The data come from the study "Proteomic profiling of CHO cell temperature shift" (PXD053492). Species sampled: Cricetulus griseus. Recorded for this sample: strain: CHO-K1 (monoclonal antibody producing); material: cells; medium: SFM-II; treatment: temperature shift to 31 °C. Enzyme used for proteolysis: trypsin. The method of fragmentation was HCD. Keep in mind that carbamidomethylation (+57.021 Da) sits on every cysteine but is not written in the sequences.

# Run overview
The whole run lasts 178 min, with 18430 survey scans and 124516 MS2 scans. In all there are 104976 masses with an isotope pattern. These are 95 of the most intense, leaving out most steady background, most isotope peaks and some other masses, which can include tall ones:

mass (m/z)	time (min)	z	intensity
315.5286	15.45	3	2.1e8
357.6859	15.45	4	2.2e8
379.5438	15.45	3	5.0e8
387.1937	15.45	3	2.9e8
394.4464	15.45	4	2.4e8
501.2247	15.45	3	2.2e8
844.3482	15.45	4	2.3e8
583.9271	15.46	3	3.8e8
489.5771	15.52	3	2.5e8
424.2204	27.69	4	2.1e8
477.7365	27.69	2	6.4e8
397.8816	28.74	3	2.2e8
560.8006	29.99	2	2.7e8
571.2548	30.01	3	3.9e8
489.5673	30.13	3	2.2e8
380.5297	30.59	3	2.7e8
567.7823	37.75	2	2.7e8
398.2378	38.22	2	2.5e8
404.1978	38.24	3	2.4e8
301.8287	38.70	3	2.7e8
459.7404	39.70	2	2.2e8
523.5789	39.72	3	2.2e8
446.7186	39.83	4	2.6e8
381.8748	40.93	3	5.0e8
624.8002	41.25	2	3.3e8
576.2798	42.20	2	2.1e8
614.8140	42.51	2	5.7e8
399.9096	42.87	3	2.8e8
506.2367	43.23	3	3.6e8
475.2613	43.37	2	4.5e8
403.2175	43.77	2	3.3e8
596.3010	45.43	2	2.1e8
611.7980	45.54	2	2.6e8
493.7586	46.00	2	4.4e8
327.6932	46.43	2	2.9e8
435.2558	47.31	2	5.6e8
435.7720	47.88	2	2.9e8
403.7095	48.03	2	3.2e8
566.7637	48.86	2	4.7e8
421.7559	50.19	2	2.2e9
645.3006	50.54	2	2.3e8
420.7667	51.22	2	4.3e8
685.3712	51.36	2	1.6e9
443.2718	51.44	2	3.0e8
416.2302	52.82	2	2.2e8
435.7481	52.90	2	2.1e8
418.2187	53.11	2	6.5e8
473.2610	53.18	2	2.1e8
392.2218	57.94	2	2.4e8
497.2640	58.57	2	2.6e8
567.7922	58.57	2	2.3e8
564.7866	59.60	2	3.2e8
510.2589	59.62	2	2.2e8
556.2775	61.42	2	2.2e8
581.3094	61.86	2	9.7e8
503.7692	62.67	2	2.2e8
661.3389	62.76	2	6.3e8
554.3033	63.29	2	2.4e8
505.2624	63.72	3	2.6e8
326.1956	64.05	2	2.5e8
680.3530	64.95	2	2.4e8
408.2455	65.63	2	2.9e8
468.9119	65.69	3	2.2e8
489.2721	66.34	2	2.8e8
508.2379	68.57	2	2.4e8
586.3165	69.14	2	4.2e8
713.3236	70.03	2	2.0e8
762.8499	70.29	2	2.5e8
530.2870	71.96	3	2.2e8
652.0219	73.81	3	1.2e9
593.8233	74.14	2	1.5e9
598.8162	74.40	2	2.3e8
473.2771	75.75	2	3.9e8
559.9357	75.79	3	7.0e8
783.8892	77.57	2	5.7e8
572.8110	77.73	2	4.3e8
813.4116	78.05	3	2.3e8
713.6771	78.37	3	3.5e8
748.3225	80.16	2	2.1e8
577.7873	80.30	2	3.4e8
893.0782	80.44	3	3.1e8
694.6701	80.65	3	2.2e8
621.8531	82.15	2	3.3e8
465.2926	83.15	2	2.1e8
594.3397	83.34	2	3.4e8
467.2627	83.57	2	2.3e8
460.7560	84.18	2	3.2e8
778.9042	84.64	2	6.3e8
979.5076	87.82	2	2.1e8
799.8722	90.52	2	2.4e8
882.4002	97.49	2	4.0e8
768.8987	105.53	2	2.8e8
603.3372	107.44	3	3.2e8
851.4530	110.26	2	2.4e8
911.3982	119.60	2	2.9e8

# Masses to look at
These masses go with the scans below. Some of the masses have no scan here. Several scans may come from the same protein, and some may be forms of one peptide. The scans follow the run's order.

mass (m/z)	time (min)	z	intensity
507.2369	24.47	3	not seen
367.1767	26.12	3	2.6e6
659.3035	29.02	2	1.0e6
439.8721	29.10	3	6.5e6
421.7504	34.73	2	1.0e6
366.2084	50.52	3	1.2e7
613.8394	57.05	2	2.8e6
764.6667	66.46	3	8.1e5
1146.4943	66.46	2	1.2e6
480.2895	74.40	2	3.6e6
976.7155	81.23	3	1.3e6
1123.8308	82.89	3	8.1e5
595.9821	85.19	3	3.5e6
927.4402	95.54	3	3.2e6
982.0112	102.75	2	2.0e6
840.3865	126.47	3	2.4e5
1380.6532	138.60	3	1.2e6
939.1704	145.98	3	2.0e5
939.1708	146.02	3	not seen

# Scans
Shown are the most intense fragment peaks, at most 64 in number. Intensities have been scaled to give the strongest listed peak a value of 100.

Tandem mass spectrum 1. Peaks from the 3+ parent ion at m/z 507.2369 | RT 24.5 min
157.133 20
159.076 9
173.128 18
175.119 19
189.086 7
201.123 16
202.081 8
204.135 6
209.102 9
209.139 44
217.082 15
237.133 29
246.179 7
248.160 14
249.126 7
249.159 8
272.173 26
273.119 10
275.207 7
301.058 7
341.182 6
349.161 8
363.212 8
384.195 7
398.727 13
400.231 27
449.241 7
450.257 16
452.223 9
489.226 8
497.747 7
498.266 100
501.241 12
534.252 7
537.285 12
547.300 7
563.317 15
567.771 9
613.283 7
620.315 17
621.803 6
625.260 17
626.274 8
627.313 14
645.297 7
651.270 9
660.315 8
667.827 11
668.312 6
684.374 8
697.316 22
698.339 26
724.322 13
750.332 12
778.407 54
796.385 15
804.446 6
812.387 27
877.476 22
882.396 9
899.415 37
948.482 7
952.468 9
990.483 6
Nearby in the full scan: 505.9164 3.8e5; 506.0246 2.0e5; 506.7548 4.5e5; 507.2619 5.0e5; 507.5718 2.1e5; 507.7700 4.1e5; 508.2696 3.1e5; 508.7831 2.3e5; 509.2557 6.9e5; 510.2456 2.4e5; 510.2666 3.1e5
Candidate sequences:
#1 HSEDVGVVCHPQR - 0.99
Peak annotations: 175.12 y1; 349.16 y5 2+; 400.23 y3; 501.24 prec-H2O 3+; 537.29 y4; 625.26 b6; 697.32 y5; 724.32 b7; 796.39 y6; 952.47 y8

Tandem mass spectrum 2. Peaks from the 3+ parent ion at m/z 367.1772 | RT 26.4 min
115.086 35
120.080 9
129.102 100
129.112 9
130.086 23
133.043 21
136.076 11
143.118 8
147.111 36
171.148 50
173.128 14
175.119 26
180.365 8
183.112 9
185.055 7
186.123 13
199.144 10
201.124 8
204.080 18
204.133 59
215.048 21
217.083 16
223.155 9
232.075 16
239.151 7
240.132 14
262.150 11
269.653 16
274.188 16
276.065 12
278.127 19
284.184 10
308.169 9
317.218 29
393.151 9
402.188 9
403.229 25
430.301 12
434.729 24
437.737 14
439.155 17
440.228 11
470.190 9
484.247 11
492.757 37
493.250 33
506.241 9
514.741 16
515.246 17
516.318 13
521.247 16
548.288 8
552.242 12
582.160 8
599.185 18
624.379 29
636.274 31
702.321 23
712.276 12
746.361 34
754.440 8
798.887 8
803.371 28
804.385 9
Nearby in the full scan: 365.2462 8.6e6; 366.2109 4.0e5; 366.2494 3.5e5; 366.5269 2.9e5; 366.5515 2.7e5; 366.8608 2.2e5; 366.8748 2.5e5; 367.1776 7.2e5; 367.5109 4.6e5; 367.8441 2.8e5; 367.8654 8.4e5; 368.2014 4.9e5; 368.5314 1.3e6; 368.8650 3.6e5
Candidate sequences:
#1 ACDEGHIIGK - 0.99
Peak annotations: 129.10 y1-H2O; 130.09 y1-NH3; 133.04 Imm-C(cam); 147.11 y1; 186.12 y2-H2O; 204.08 a2; 204.13 y2; 232.08 b2; 284.18 y5 2+; 308.17 int. GHI; 317.22 y3; 430.30 y4; 434.73 y8 2+; 439.16 int. DEGH; 514.74 y9 2+; 515.25 y9 2+ 13C; 624.38 y6

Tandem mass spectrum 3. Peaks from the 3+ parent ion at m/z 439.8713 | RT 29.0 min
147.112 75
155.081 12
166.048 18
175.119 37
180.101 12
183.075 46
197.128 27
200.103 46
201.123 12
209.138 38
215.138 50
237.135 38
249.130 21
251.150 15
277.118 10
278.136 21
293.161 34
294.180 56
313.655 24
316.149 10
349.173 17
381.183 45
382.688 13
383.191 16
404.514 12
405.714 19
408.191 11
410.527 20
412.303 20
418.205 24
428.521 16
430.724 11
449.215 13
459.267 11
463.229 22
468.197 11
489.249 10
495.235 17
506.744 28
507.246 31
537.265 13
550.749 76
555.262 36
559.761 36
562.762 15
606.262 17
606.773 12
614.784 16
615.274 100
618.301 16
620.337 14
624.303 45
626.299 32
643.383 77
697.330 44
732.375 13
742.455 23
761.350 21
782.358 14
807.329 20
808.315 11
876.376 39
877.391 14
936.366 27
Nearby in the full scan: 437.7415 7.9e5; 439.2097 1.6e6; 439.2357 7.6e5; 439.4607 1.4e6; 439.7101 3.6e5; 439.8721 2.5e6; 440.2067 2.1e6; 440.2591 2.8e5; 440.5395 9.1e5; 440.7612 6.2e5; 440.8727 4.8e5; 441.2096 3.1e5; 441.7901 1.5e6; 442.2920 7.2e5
Candidate sequences:
#1 AQEIDHSNEFK - 0.99
Peak annotations: 147.11 y1; 183.08 b2-NH3; 200.10 b2; 294.18 y2; 381.18 y6 2+; 495.24 y8 2+; 537.27 y4; 550.75 y9-H2O 2+; 559.76 y9 2+; 614.78 y10-H2O 2+; 615.27 y10-NH3 2+; 624.30 y5; 761.35 y6; 876.38 y7; 877.39 b8-H2O

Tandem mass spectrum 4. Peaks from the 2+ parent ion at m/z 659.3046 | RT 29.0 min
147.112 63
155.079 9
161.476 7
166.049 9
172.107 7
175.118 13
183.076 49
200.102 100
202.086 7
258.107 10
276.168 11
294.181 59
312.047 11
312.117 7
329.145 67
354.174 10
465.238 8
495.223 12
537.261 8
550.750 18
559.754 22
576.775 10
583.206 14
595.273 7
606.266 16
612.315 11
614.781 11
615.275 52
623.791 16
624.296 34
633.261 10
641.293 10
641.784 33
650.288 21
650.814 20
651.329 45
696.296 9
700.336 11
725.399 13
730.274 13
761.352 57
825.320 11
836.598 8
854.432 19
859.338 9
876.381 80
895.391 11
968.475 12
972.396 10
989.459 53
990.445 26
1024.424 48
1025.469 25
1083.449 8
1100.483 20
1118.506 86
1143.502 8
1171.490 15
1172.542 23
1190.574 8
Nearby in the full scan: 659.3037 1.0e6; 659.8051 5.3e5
The same neutral mass as scan 3, at another charge and at about the same time. Recurring here: that scan's b2, y1, y2, y4, y5, y6, y7 and y9 2+.
Candidate sequences:
#1 AQEIDHSNEFK - 0.99
Peak annotations: 147.11 y1; 172.11 a2; 183.08 b2-NH3; 200.10 b2; 258.11 int. QE; 276.17 y2-H2O; 294.18 y2; 312.12 b3-NH3; 329.15 b3; 537.26 y4; 550.75 y9-H2O 2+; 559.75 y9 2+; 614.78 y10-H2O 2+; 615.28 y10-NH3 2+; 623.79 y10 2+; 624.30 y5; 761.35 y6; 876.38 y7; 895.39 b8; 989.46 y8; 1024.42 b9; 1100.48 y9-H2O; 1118.51 y9; 1143.50 a10; 1171.49 b10

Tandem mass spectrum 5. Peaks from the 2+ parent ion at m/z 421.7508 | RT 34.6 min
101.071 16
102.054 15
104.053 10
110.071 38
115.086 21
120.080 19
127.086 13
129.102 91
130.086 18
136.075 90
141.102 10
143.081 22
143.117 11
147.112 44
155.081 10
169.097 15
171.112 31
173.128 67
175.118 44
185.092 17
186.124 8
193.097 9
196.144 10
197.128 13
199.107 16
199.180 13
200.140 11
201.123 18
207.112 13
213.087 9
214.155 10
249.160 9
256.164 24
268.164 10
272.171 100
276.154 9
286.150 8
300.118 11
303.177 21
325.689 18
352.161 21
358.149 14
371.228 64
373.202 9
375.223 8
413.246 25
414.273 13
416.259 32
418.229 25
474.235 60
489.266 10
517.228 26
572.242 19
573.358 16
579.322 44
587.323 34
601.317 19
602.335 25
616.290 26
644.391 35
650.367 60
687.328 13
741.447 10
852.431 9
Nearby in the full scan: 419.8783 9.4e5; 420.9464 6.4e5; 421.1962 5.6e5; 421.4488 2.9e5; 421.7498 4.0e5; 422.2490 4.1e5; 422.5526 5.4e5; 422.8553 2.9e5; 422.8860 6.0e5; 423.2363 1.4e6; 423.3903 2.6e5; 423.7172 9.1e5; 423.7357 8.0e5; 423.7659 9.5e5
Candidate sequences:
#1 TPAVVVEK - 0.99
Peak annotations: 102.05 Imm-E; 129.10 y1-H2O; 130.09 y1-NH3; 147.11 y1; 171.11 a2; 199.11 b2; 276.15 y2; 371.23 y7 2+; 375.22 y3; 573.36 y5; 644.39 y6; 741.45 y7
Another precursor seems to contribute: KGESDVAYIQR (3+), giving 175.12 y1; 186.12 b2; 303.18 y2; 416.26 y3; 579.32 y4; 616.29 b6; 687.33 b7

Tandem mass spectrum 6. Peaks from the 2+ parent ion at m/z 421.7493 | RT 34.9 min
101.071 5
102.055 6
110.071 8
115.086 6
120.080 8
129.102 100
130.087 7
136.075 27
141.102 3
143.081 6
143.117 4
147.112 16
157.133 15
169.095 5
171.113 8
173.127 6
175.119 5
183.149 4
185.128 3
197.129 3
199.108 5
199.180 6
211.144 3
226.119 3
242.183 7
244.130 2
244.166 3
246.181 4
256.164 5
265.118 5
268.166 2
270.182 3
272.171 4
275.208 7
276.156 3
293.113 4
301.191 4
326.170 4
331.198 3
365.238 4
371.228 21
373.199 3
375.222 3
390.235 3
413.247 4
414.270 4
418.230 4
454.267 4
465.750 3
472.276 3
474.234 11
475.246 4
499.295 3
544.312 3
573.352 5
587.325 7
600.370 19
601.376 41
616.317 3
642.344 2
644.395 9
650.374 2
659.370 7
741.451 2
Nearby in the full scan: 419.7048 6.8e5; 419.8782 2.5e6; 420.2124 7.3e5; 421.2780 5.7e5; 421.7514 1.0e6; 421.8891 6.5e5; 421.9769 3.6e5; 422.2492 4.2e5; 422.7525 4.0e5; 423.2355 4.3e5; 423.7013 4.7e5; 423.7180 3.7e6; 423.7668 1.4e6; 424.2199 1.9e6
The same precursor as scan 5 and at about the same time. The peaks in common include scan 5's b2, y1, y2, y3, y6, y7 and y7 2+.
Candidate sequences:
#1 TPAVVVEK - 0.99
Peak annotations: 102.06 Imm-E; 129.10 y1-H2O; 130.09 y1-NH3; 147.11 y1; 171.11 a2; 199.11 b2; 276.16 y2; 371.23 y7 2+; 375.22 y3; 644.40 y6; 741.45 y7

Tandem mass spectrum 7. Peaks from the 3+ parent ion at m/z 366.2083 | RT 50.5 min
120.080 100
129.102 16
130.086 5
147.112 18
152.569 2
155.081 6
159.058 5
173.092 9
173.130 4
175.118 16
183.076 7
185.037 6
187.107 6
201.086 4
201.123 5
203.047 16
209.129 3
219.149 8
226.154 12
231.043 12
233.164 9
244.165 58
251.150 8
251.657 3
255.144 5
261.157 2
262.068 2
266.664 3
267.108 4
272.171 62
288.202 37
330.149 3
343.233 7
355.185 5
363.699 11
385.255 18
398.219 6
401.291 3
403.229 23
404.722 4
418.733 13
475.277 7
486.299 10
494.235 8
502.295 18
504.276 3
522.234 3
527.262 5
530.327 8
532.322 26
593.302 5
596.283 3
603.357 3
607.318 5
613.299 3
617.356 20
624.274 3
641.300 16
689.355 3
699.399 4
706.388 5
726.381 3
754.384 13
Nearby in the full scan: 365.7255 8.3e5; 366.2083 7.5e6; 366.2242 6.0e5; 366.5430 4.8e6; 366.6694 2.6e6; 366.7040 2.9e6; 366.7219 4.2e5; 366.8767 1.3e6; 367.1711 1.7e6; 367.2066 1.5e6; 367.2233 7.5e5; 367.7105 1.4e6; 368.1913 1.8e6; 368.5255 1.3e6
Candidate sequences:
#1 FLHENLVPK - 0.99
Peak annotations: 120.08 Imm-F; 129.10 y1-H2O; 130.09 y1-NH3; 147.11 y1; 226.15 y2-H2O; 233.16 a2; 244.17 y2; 261.16 b2; 343.23 y3; 398.22 b3; 418.73 y7 2+; 475.28 y8 2+; 494.24 int. LHEN; 527.26 b4; 624.27 b5-NH3; 641.30 b5; 699.40 y6; 754.38 b6

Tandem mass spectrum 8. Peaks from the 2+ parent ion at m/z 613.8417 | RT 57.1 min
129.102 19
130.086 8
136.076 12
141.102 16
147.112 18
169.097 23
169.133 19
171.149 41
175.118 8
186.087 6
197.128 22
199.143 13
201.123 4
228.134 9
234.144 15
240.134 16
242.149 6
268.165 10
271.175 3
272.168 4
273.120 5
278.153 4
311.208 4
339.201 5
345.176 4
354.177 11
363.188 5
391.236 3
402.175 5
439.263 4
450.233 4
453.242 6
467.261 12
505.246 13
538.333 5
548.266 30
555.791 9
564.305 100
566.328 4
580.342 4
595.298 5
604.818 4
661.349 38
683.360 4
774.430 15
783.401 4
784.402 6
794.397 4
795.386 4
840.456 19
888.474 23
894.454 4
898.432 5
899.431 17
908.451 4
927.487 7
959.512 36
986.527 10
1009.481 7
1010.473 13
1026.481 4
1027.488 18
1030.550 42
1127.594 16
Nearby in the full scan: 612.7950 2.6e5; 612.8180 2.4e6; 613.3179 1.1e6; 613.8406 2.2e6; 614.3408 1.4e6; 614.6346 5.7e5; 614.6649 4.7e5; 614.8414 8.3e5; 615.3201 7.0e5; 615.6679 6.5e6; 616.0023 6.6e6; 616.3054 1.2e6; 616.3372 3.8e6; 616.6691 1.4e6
Candidate sequences:
#1 VPAANILGQESK - 0.99
Peak annotations: 129.10 y1-H2O; 130.09 y1-NH3; 141.10 int. PA-CO; 147.11 y1; 169.10 int. PA; 169.13 a2; 186.09 int. AN; 197.13 b2; 228.13 int. NI; 234.14 y2; 240.13 int. PAA; 268.17 b3; 311.21 a4; 339.20 b4; 345.18 y3-H2O; 354.18 int. PAAN; 363.19 y3; 453.24 b5; 467.26 int. PAANI; 538.33 a6; 548.27 y5; 555.79 y11-NH3 2+; 564.31 y11 2+; 566.33 b6; 580.34 int. PAANIL; 661.35 y6; 774.43 y7; 888.47 y8; 959.51 y9; 1030.55 y10; 1127.59 y11

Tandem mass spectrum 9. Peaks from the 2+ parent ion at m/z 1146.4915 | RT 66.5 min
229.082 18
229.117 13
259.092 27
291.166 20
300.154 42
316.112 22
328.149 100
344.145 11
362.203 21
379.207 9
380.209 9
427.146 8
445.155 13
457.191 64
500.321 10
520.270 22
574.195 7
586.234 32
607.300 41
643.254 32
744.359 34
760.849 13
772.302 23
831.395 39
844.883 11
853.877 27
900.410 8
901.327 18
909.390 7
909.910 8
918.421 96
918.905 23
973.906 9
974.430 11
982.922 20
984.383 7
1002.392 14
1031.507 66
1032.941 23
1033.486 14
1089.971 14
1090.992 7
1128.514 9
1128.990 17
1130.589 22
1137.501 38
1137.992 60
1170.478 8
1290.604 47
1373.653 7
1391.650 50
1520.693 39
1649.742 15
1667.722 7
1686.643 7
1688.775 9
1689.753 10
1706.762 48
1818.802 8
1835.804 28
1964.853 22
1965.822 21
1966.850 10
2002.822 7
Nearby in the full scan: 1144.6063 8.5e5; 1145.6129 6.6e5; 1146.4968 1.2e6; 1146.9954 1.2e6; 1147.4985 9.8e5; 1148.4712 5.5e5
Candidate sequences:
#1 [+42.0106]-ADVEEGEETCVLSSHSGTAGSK - 0.99
Peak annotations: 229.08 b2; 229.12 int. VE; 259.09 int. EE; 291.17 y3; 300.15 a3; 316.11 int. EEG; 328.15 b3; 344.15 int. DVE; 362.20 y4; 445.16 int. EEGE; 457.19 b4; 520.27 y6; 586.23 b5; 607.30 y7; 643.25 b6; 744.36 y8; 760.85 y15 2+; 772.30 b7; 831.40 y9; 844.88 y17-H2O 2+; 853.88 y17 2+; 900.41 y10-H2O; 901.33 b8; 909.39 y18-H2O 2+; 918.42 y10; 973.91 y19-H2O 2+; 982.92 y19 2+; 984.38 b9-H2O; 1002.39 b9; 1031.51 y11; 1089.97 y21 2+; 1130.59 y12; 1137.50 prec-H2O 2+; 1137.99 prec-NH3 2+; 1290.60 y13; 1373.65 y14-H2O; 1391.65 y14; 1520.69 y15; 1649.74 y16; 1689.75 y17-NH3; 1706.76 y17; 1818.80 y18-NH3; 1835.80 y18; 1964.85 y19

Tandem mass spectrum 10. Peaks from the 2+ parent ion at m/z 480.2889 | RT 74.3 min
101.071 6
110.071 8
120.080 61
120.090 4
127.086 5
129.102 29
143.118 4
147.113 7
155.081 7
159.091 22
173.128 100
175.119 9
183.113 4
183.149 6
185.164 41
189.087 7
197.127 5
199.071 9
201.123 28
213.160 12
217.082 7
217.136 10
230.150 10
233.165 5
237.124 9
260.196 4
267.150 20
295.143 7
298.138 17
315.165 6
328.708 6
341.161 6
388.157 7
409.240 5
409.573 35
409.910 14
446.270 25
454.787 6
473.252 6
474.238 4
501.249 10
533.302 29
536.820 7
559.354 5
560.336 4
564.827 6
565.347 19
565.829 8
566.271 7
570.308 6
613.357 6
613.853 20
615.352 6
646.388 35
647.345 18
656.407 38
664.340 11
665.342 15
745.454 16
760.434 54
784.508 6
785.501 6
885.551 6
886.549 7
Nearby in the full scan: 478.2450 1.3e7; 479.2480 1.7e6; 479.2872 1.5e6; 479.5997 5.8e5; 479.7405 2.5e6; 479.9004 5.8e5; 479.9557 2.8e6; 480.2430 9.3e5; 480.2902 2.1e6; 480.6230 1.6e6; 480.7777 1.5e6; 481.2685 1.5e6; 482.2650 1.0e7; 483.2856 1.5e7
Candidate sequences: no confident match
Seems to contain ions of: LVPGWTKPITIGR (3+), giving 175.12 y1; 213.16 b2; 446.27 y4; 559.35 y5; 656.41 y6; 784.51 y7; 885.55 y8

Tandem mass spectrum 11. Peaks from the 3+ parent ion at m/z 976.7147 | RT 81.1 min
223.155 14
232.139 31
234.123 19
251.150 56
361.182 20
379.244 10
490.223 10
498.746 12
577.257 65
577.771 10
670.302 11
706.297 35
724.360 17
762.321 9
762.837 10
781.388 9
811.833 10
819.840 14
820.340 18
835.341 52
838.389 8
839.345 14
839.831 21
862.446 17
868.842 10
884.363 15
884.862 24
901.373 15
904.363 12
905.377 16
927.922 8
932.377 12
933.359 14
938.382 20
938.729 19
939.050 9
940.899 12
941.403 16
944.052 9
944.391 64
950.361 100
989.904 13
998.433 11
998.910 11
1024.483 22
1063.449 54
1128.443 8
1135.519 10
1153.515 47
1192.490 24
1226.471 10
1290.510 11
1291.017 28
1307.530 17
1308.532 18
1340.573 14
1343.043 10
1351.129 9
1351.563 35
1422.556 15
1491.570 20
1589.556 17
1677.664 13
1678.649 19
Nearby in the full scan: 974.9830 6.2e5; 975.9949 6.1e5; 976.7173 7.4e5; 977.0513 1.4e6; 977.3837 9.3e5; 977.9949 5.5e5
Candidate sequences:
#1 LHKTEDGGWEWS[+79.9663]DDELDEESEEGR - 0.98
Peak annotations: 223.16 a2; 232.14 y2; 251.15 b2; 361.18 y3; 379.24 b3; 490.22 y4; 577.26 y5; 670.30 b11 2+; 706.30 y6; 724.36 b6; 762.32 b13-H3PO4 2+; 781.39 b7; 819.84 b14-H3PO4 2+; 820.34 b14-H3PO4 2+ 13C; 835.34 y7; 838.39 b8; 868.84 b14 2+; 884.36 b15-H3PO4 2+; 884.86 b15-H3PO4 2+ 13C; 933.36 b15 2+; 940.90 b16-H3PO4 2+; 941.40 b16-H3PO4 2+ 13C; 944.05 prec-H3PO4 3+; 950.36 y8; 989.90 b16 2+; 998.43 b17-H3PO4 2+; 1024.48 b9; 1063.45 y9; 1135.52 b10-H2O; 1153.52 b10; 1192.49 y10; 1226.47 y21-H3PO4 2+; 1290.51 y11-NH3; 1307.53 y11; 1308.53 y11 13C; 1422.56 y12; 1491.57 y13-H3PO4; 1589.56 y13; 1677.66 y14-H3PO4

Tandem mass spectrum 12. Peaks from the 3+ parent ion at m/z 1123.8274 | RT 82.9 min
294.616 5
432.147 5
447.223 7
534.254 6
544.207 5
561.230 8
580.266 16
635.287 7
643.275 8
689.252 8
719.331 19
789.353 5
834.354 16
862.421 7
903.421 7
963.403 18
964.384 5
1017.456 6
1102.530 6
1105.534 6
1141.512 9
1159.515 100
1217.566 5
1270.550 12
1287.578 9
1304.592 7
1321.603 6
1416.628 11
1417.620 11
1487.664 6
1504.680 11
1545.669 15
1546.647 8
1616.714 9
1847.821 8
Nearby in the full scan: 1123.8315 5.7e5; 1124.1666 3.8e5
Candidate sequences:
#1 QTMAEVFEKEQSICAAEEQPVEDGQSDANK at M+1 - 0.85
Peak annotations: 447.22 y4; 534.25 y5; 544.21 b5-NH3; 561.23 b5; 580.27 y11 2+; 635.29 y12-H2O 2+; 643.28 b6-NH3; 719.33 y7; 789.35 b7-H2O; 834.35 y8; 903.42 b16-H2O 2+; 963.40 y9; 1141.51 y11-H2O; 1159.52 y11; 1270.55 y12-NH3; 1287.58 y12; 1304.59 b11-NH3; 1321.60 b11; 1416.63 y13; 1417.62 y13 13C; 1504.68 y27 2+; 1545.67 y14; 1616.71 y15

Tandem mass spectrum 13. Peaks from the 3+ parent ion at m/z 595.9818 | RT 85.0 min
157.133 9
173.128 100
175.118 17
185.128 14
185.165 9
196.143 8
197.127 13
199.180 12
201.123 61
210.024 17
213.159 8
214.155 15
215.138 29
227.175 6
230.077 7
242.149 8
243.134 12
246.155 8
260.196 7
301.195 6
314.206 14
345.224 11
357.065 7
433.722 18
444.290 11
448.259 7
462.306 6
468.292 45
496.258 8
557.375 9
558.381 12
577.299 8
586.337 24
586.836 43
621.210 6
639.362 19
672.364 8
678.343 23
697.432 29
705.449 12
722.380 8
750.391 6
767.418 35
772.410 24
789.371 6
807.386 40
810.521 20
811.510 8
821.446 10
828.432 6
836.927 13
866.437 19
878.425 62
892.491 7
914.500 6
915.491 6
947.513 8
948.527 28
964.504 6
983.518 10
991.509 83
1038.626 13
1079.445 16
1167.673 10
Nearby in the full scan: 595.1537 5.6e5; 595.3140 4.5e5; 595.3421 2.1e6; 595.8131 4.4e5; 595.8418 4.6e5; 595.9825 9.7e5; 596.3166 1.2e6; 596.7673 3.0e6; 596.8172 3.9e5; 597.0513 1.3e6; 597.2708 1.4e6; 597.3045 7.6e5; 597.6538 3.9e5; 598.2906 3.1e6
Candidate sequences:
#1 IEDNFEDIITKPPVR - 0.99
Peak annotations: 175.12 y1; 215.14 a2; 243.13 b2; 462.31 y8 2+; 468.29 y4; 697.43 y6; 772.41 y13 2+; 810.52 y7; 836.93 y14 2+; 1038.63 y9; 1167.67 y10
Another precursor seems to contribute: SILAETEGMLK (2+), giving 201.12 b2; 260.20 y2; 314.21 b3; 448.26 y4; 577.30 y5; 807.39 y7; 878.43 y8; 991.51 y9

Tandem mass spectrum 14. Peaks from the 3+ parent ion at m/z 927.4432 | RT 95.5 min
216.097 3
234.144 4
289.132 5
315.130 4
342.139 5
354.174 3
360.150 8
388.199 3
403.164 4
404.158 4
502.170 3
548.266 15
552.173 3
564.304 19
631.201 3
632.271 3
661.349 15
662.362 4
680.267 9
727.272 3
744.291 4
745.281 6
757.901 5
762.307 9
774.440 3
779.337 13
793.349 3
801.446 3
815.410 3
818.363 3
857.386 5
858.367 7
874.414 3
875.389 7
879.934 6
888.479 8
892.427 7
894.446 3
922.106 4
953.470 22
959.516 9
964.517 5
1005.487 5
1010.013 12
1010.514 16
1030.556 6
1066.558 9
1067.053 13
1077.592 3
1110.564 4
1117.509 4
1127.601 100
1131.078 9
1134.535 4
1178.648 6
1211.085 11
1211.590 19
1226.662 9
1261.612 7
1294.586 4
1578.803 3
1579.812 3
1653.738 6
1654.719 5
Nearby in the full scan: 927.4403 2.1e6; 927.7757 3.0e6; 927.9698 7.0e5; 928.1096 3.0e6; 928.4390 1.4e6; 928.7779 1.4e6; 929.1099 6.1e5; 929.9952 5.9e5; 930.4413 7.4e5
Relative to scan 8, the neutral mass is about 1553.64 Da heavier. The peaks in common include scan 8's y5, y6, y7, y8, y9, y10, y11 and y11 2+.
Candidate sequences:
#1 GSNTCELIFEDCKVPAANILGQESK - 0.99
Peak annotations: 216.10 int. NT; 234.14 y2; 289.13 int. CK; 315.13 int. GQE; 342.14 b4-H2O; 354.17 int. PAAN; 360.15 b4; 388.20 int. CKV; 403.16 int. CEL; 404.16 int. DCK; 502.17 b5-H2O; 548.27 y5; 552.17 int. FEDC; 564.30 y11 2+; 661.35 y6; 744.29 b7-H2O; 745.28 b7-NH3; 757.90 y14 2+; 762.31 b7; 774.44 y7; 815.41 y15 2+; 818.36 b14-H2O 2+; 857.39 b8-H2O; 858.37 b8-NH3; 875.39 b8; 879.93 y16 2+; 888.48 y8; 953.47 y17 2+; 959.52 y9; 1010.01 y18 2+; 1010.51 y18 2+ 13C; 1030.56 y10; 1066.56 y19 2+; 1067.05 y19 2+ 13C; 1110.56 y11-NH3; 1127.60 y11; 1131.08 y20 2+; 1211.09 y21 2+; 1211.59 y21 2+ 13C; 1226.66 y12; 1261.61 y22 2+

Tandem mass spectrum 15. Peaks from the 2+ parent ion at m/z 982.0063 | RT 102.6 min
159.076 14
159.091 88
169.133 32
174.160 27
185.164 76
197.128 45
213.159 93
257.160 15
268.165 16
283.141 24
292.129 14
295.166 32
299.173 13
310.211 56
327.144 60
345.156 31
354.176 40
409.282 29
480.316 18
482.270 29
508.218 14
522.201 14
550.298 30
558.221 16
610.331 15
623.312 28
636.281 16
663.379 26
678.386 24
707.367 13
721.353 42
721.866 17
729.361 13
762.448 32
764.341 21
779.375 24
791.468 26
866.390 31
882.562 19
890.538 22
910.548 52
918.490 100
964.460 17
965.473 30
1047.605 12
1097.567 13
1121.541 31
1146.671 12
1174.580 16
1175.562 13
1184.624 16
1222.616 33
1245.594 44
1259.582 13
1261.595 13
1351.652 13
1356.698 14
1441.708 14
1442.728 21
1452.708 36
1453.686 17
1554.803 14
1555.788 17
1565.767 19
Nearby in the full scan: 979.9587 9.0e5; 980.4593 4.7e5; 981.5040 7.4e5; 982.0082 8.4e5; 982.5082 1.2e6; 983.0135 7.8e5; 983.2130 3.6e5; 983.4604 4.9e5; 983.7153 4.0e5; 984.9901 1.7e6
Candidate sequences:
#1 VLGQLTETGVVSPEQFMK - 0.90
Peak annotations: 185.16 a2; 213.16 b2; 779.38 y6; 965.47 y8; 1222.62 y11; 1351.65 y12; 1452.71 y13; 1565.77 y14

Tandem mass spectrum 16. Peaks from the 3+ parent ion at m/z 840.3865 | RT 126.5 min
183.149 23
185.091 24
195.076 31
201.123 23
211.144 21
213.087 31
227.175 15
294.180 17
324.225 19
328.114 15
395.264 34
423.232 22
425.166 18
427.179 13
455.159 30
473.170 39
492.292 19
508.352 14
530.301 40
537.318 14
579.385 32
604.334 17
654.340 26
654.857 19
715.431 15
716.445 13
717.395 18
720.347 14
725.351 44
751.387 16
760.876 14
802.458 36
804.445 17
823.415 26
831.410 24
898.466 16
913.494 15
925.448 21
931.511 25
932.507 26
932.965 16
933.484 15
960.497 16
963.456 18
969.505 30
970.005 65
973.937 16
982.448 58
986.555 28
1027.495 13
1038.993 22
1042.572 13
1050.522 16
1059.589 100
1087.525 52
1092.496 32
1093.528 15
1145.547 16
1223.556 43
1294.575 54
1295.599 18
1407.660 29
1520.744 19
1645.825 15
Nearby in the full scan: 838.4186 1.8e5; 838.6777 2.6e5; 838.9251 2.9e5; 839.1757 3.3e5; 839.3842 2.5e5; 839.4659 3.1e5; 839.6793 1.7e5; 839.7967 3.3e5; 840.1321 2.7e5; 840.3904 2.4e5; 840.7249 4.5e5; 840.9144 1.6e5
Candidate sequences:
#1 ETDPLNDDVLLAMEDMGLDKER - 0.99
Peak annotations: 213.09 b2-H2O; 328.11 b3-H2O; 425.17 b4-H2O; 717.40 y6; 725.35 y19 3+; 760.88 y13 2+; 831.41 y7-NH3; 963.46 y8; 973.94 y17-NH3 2+; 982.45 y17 2+; 1038.99 y18 2+; 1087.53 y19 2+; 1092.50 y9; 1294.58 y11; 1407.66 y12; 1520.74 y13

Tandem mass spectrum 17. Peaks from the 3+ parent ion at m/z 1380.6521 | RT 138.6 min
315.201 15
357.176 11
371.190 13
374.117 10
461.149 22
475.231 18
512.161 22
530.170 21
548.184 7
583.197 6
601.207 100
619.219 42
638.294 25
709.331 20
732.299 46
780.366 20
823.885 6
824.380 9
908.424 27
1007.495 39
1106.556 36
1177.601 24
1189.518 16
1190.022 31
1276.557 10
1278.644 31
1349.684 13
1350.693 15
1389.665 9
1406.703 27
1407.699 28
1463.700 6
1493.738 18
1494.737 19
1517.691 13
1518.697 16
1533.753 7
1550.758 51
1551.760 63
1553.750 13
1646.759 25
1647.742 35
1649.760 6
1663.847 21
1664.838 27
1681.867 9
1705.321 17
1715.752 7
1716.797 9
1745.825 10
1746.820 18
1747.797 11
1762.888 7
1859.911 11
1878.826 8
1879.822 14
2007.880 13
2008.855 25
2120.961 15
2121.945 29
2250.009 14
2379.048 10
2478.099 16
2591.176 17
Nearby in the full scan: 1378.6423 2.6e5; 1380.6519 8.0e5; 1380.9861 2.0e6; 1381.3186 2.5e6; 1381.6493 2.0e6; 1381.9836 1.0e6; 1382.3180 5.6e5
Candidate sequences:
#1 [+42.0106]-SEDSSALPWSINRDDYELQEVIGSGATAVVQAAYCAPK - 0.99
Peak annotations: 315.20 y3; 357.18 int. QEV; 371.19 int. ELQ; 374.12 b3; 461.15 b4; 475.23 y4; 530.17 b5-H2O; 548.18 b5; 601.21 b6-H2O; 619.22 b6; 638.29 y5; 709.33 y6; 732.30 b7; 780.37 y7; 908.42 y8; 1007.50 y9; 1106.56 y10; 1177.60 y11; 1189.52 b20 2+; 1190.02 b20 2+ 13C; 1278.64 y12; 1349.68 y13; 1350.69 y13 13C; 1389.67 y14-NH3; 1406.70 y14; 1407.70 y14 13C; 1493.74 y15; 1494.74 y15 13C; 1517.69 b28 2+; 1550.76 y16; 1551.76 y16 13C; 1663.85 y17; 1664.84 y17 13C; 1715.75 b15

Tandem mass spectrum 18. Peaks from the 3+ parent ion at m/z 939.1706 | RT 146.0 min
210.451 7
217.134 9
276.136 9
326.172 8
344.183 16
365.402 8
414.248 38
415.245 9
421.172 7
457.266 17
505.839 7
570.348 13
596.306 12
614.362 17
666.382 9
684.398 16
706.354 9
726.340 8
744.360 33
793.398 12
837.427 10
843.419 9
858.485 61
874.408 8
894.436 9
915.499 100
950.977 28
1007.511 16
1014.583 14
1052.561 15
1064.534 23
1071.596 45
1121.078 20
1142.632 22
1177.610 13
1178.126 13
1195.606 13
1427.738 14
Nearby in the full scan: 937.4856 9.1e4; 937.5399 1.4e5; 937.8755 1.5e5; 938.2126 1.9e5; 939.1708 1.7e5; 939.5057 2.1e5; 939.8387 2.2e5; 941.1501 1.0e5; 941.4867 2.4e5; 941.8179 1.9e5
Candidate sequences:
#1 ITELLNPGDVLFDVFAGVGPFSIPAAR - 0.99
Peak annotations: 276.14 int. FAG; 326.17 b3-H2O; 344.18 b3; 414.25 y4; 457.27 b4; 570.35 b5; 614.36 y6; 666.38 b6-H2O; 684.40 b6; 858.49 y8; 915.50 y9; 1014.58 y10; 1052.56 b10; 1071.60 y11; 1142.63 y12; 1427.74 b13

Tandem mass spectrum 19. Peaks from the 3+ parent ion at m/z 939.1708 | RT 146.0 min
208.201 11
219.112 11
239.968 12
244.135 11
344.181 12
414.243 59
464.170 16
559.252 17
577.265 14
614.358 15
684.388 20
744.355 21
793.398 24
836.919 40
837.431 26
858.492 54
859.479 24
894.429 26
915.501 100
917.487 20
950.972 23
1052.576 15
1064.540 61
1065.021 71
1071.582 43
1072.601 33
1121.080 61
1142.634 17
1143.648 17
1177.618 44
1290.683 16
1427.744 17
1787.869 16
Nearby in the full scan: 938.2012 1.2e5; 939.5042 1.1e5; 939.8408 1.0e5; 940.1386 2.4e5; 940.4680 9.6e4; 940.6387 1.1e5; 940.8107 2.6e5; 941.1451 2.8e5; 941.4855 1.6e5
Same precursor as scan 18 and at about the same time. Shared peaks include scan 18's b10, b13, y4, y6, y8, y9, y11 and y12.
Candidate sequences:
#1 ITELLNPGDVLFDVFAGVGPFSIPAAR - 0.90
Peak annotations: 344.18 b3; 414.24 y4; 614.36 y6; 684.39 b6; 858.49 y8; 915.50 y9; 1052.58 b10; 1071.58 y11; 1142.63 y12; 1143.65 y12 13C; 1427.74 b13

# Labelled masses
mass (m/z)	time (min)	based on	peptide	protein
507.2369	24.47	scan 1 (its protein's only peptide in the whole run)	HSEDVGVVCHPQR	Loxl4 (rests on one peptide)
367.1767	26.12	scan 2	ACDEGHIIGK	Ivd
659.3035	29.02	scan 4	AQEIDHSNEFK	Ivd
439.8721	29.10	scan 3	AQEIDHSNEFK	Ivd
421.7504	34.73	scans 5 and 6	TPAVVVEK	Dync1li1
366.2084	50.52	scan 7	FLHENLVPK	Ivd
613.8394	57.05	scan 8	VPAANILGQESK	Ivd
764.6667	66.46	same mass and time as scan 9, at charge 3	[+42.0106]-ADVEEGEETCVLSSHSGTAGSK	Rnf7
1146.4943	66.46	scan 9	[+42.0106]-ADVEEGEETCVLSSHSGTAGSK	Rnf7
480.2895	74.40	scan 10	unknown	-
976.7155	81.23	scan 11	LHKTEDGGWEWS[+79.9663]DDELDEESEEGR	Oxsr1
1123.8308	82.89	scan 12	QTMAEVFEKEQSICAAEEQPVEDGQSDANK at M+1	Translocation protein SEC63 homolog (A0A8C2MZU6)
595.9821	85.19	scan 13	IEDNFEDIITKPPVR	Dync1li1
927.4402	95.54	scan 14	GSNTCELIFEDCKVPAANILGQESK	Ivd
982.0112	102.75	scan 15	VLGQLTETGVVSPEQFMK	Gnpnat1
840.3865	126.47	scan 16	ETDPLNDDVLLAMEDMGLDKER	Serine/threonine-protein kinase SIK3 (A0A8C2LEI3)
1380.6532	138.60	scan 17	[+42.0106]-SEDSSALPWSINRDDYELQEVIGSGATAVVQAAYCAPK	Oxsr1
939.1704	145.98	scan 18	ITELLNPGDVLFDVFAGVGPFSIPAAR	Trmt5
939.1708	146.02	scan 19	ITELLNPGDVLFDVFAGVGPFSIPAAR	Trmt5

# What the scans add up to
- Scans 2, 3, 4, 7, 8 and 14: 5 peptides of Isovaleryl-CoA dehydrogenase, mitochondrial (Ivd, G3ICJ8). These scans cover residues 55-74, 246-270 and 345-354 of its 422 residues.
- Scans 5, 6 and 13: 2 peptides of Dynein light intermediate chain (Dync1li1, A0A8C2QLB3). These scans cover residues 311-318 and 345-359 of its 523 residues.
- Scans 11 and 17: 2 peptides of Serine/threonine-protein kinase OSR1 (Oxsr1, A0A8C2QJ34). These scans cover residues 2-39 and 328-351 of its 527 residues.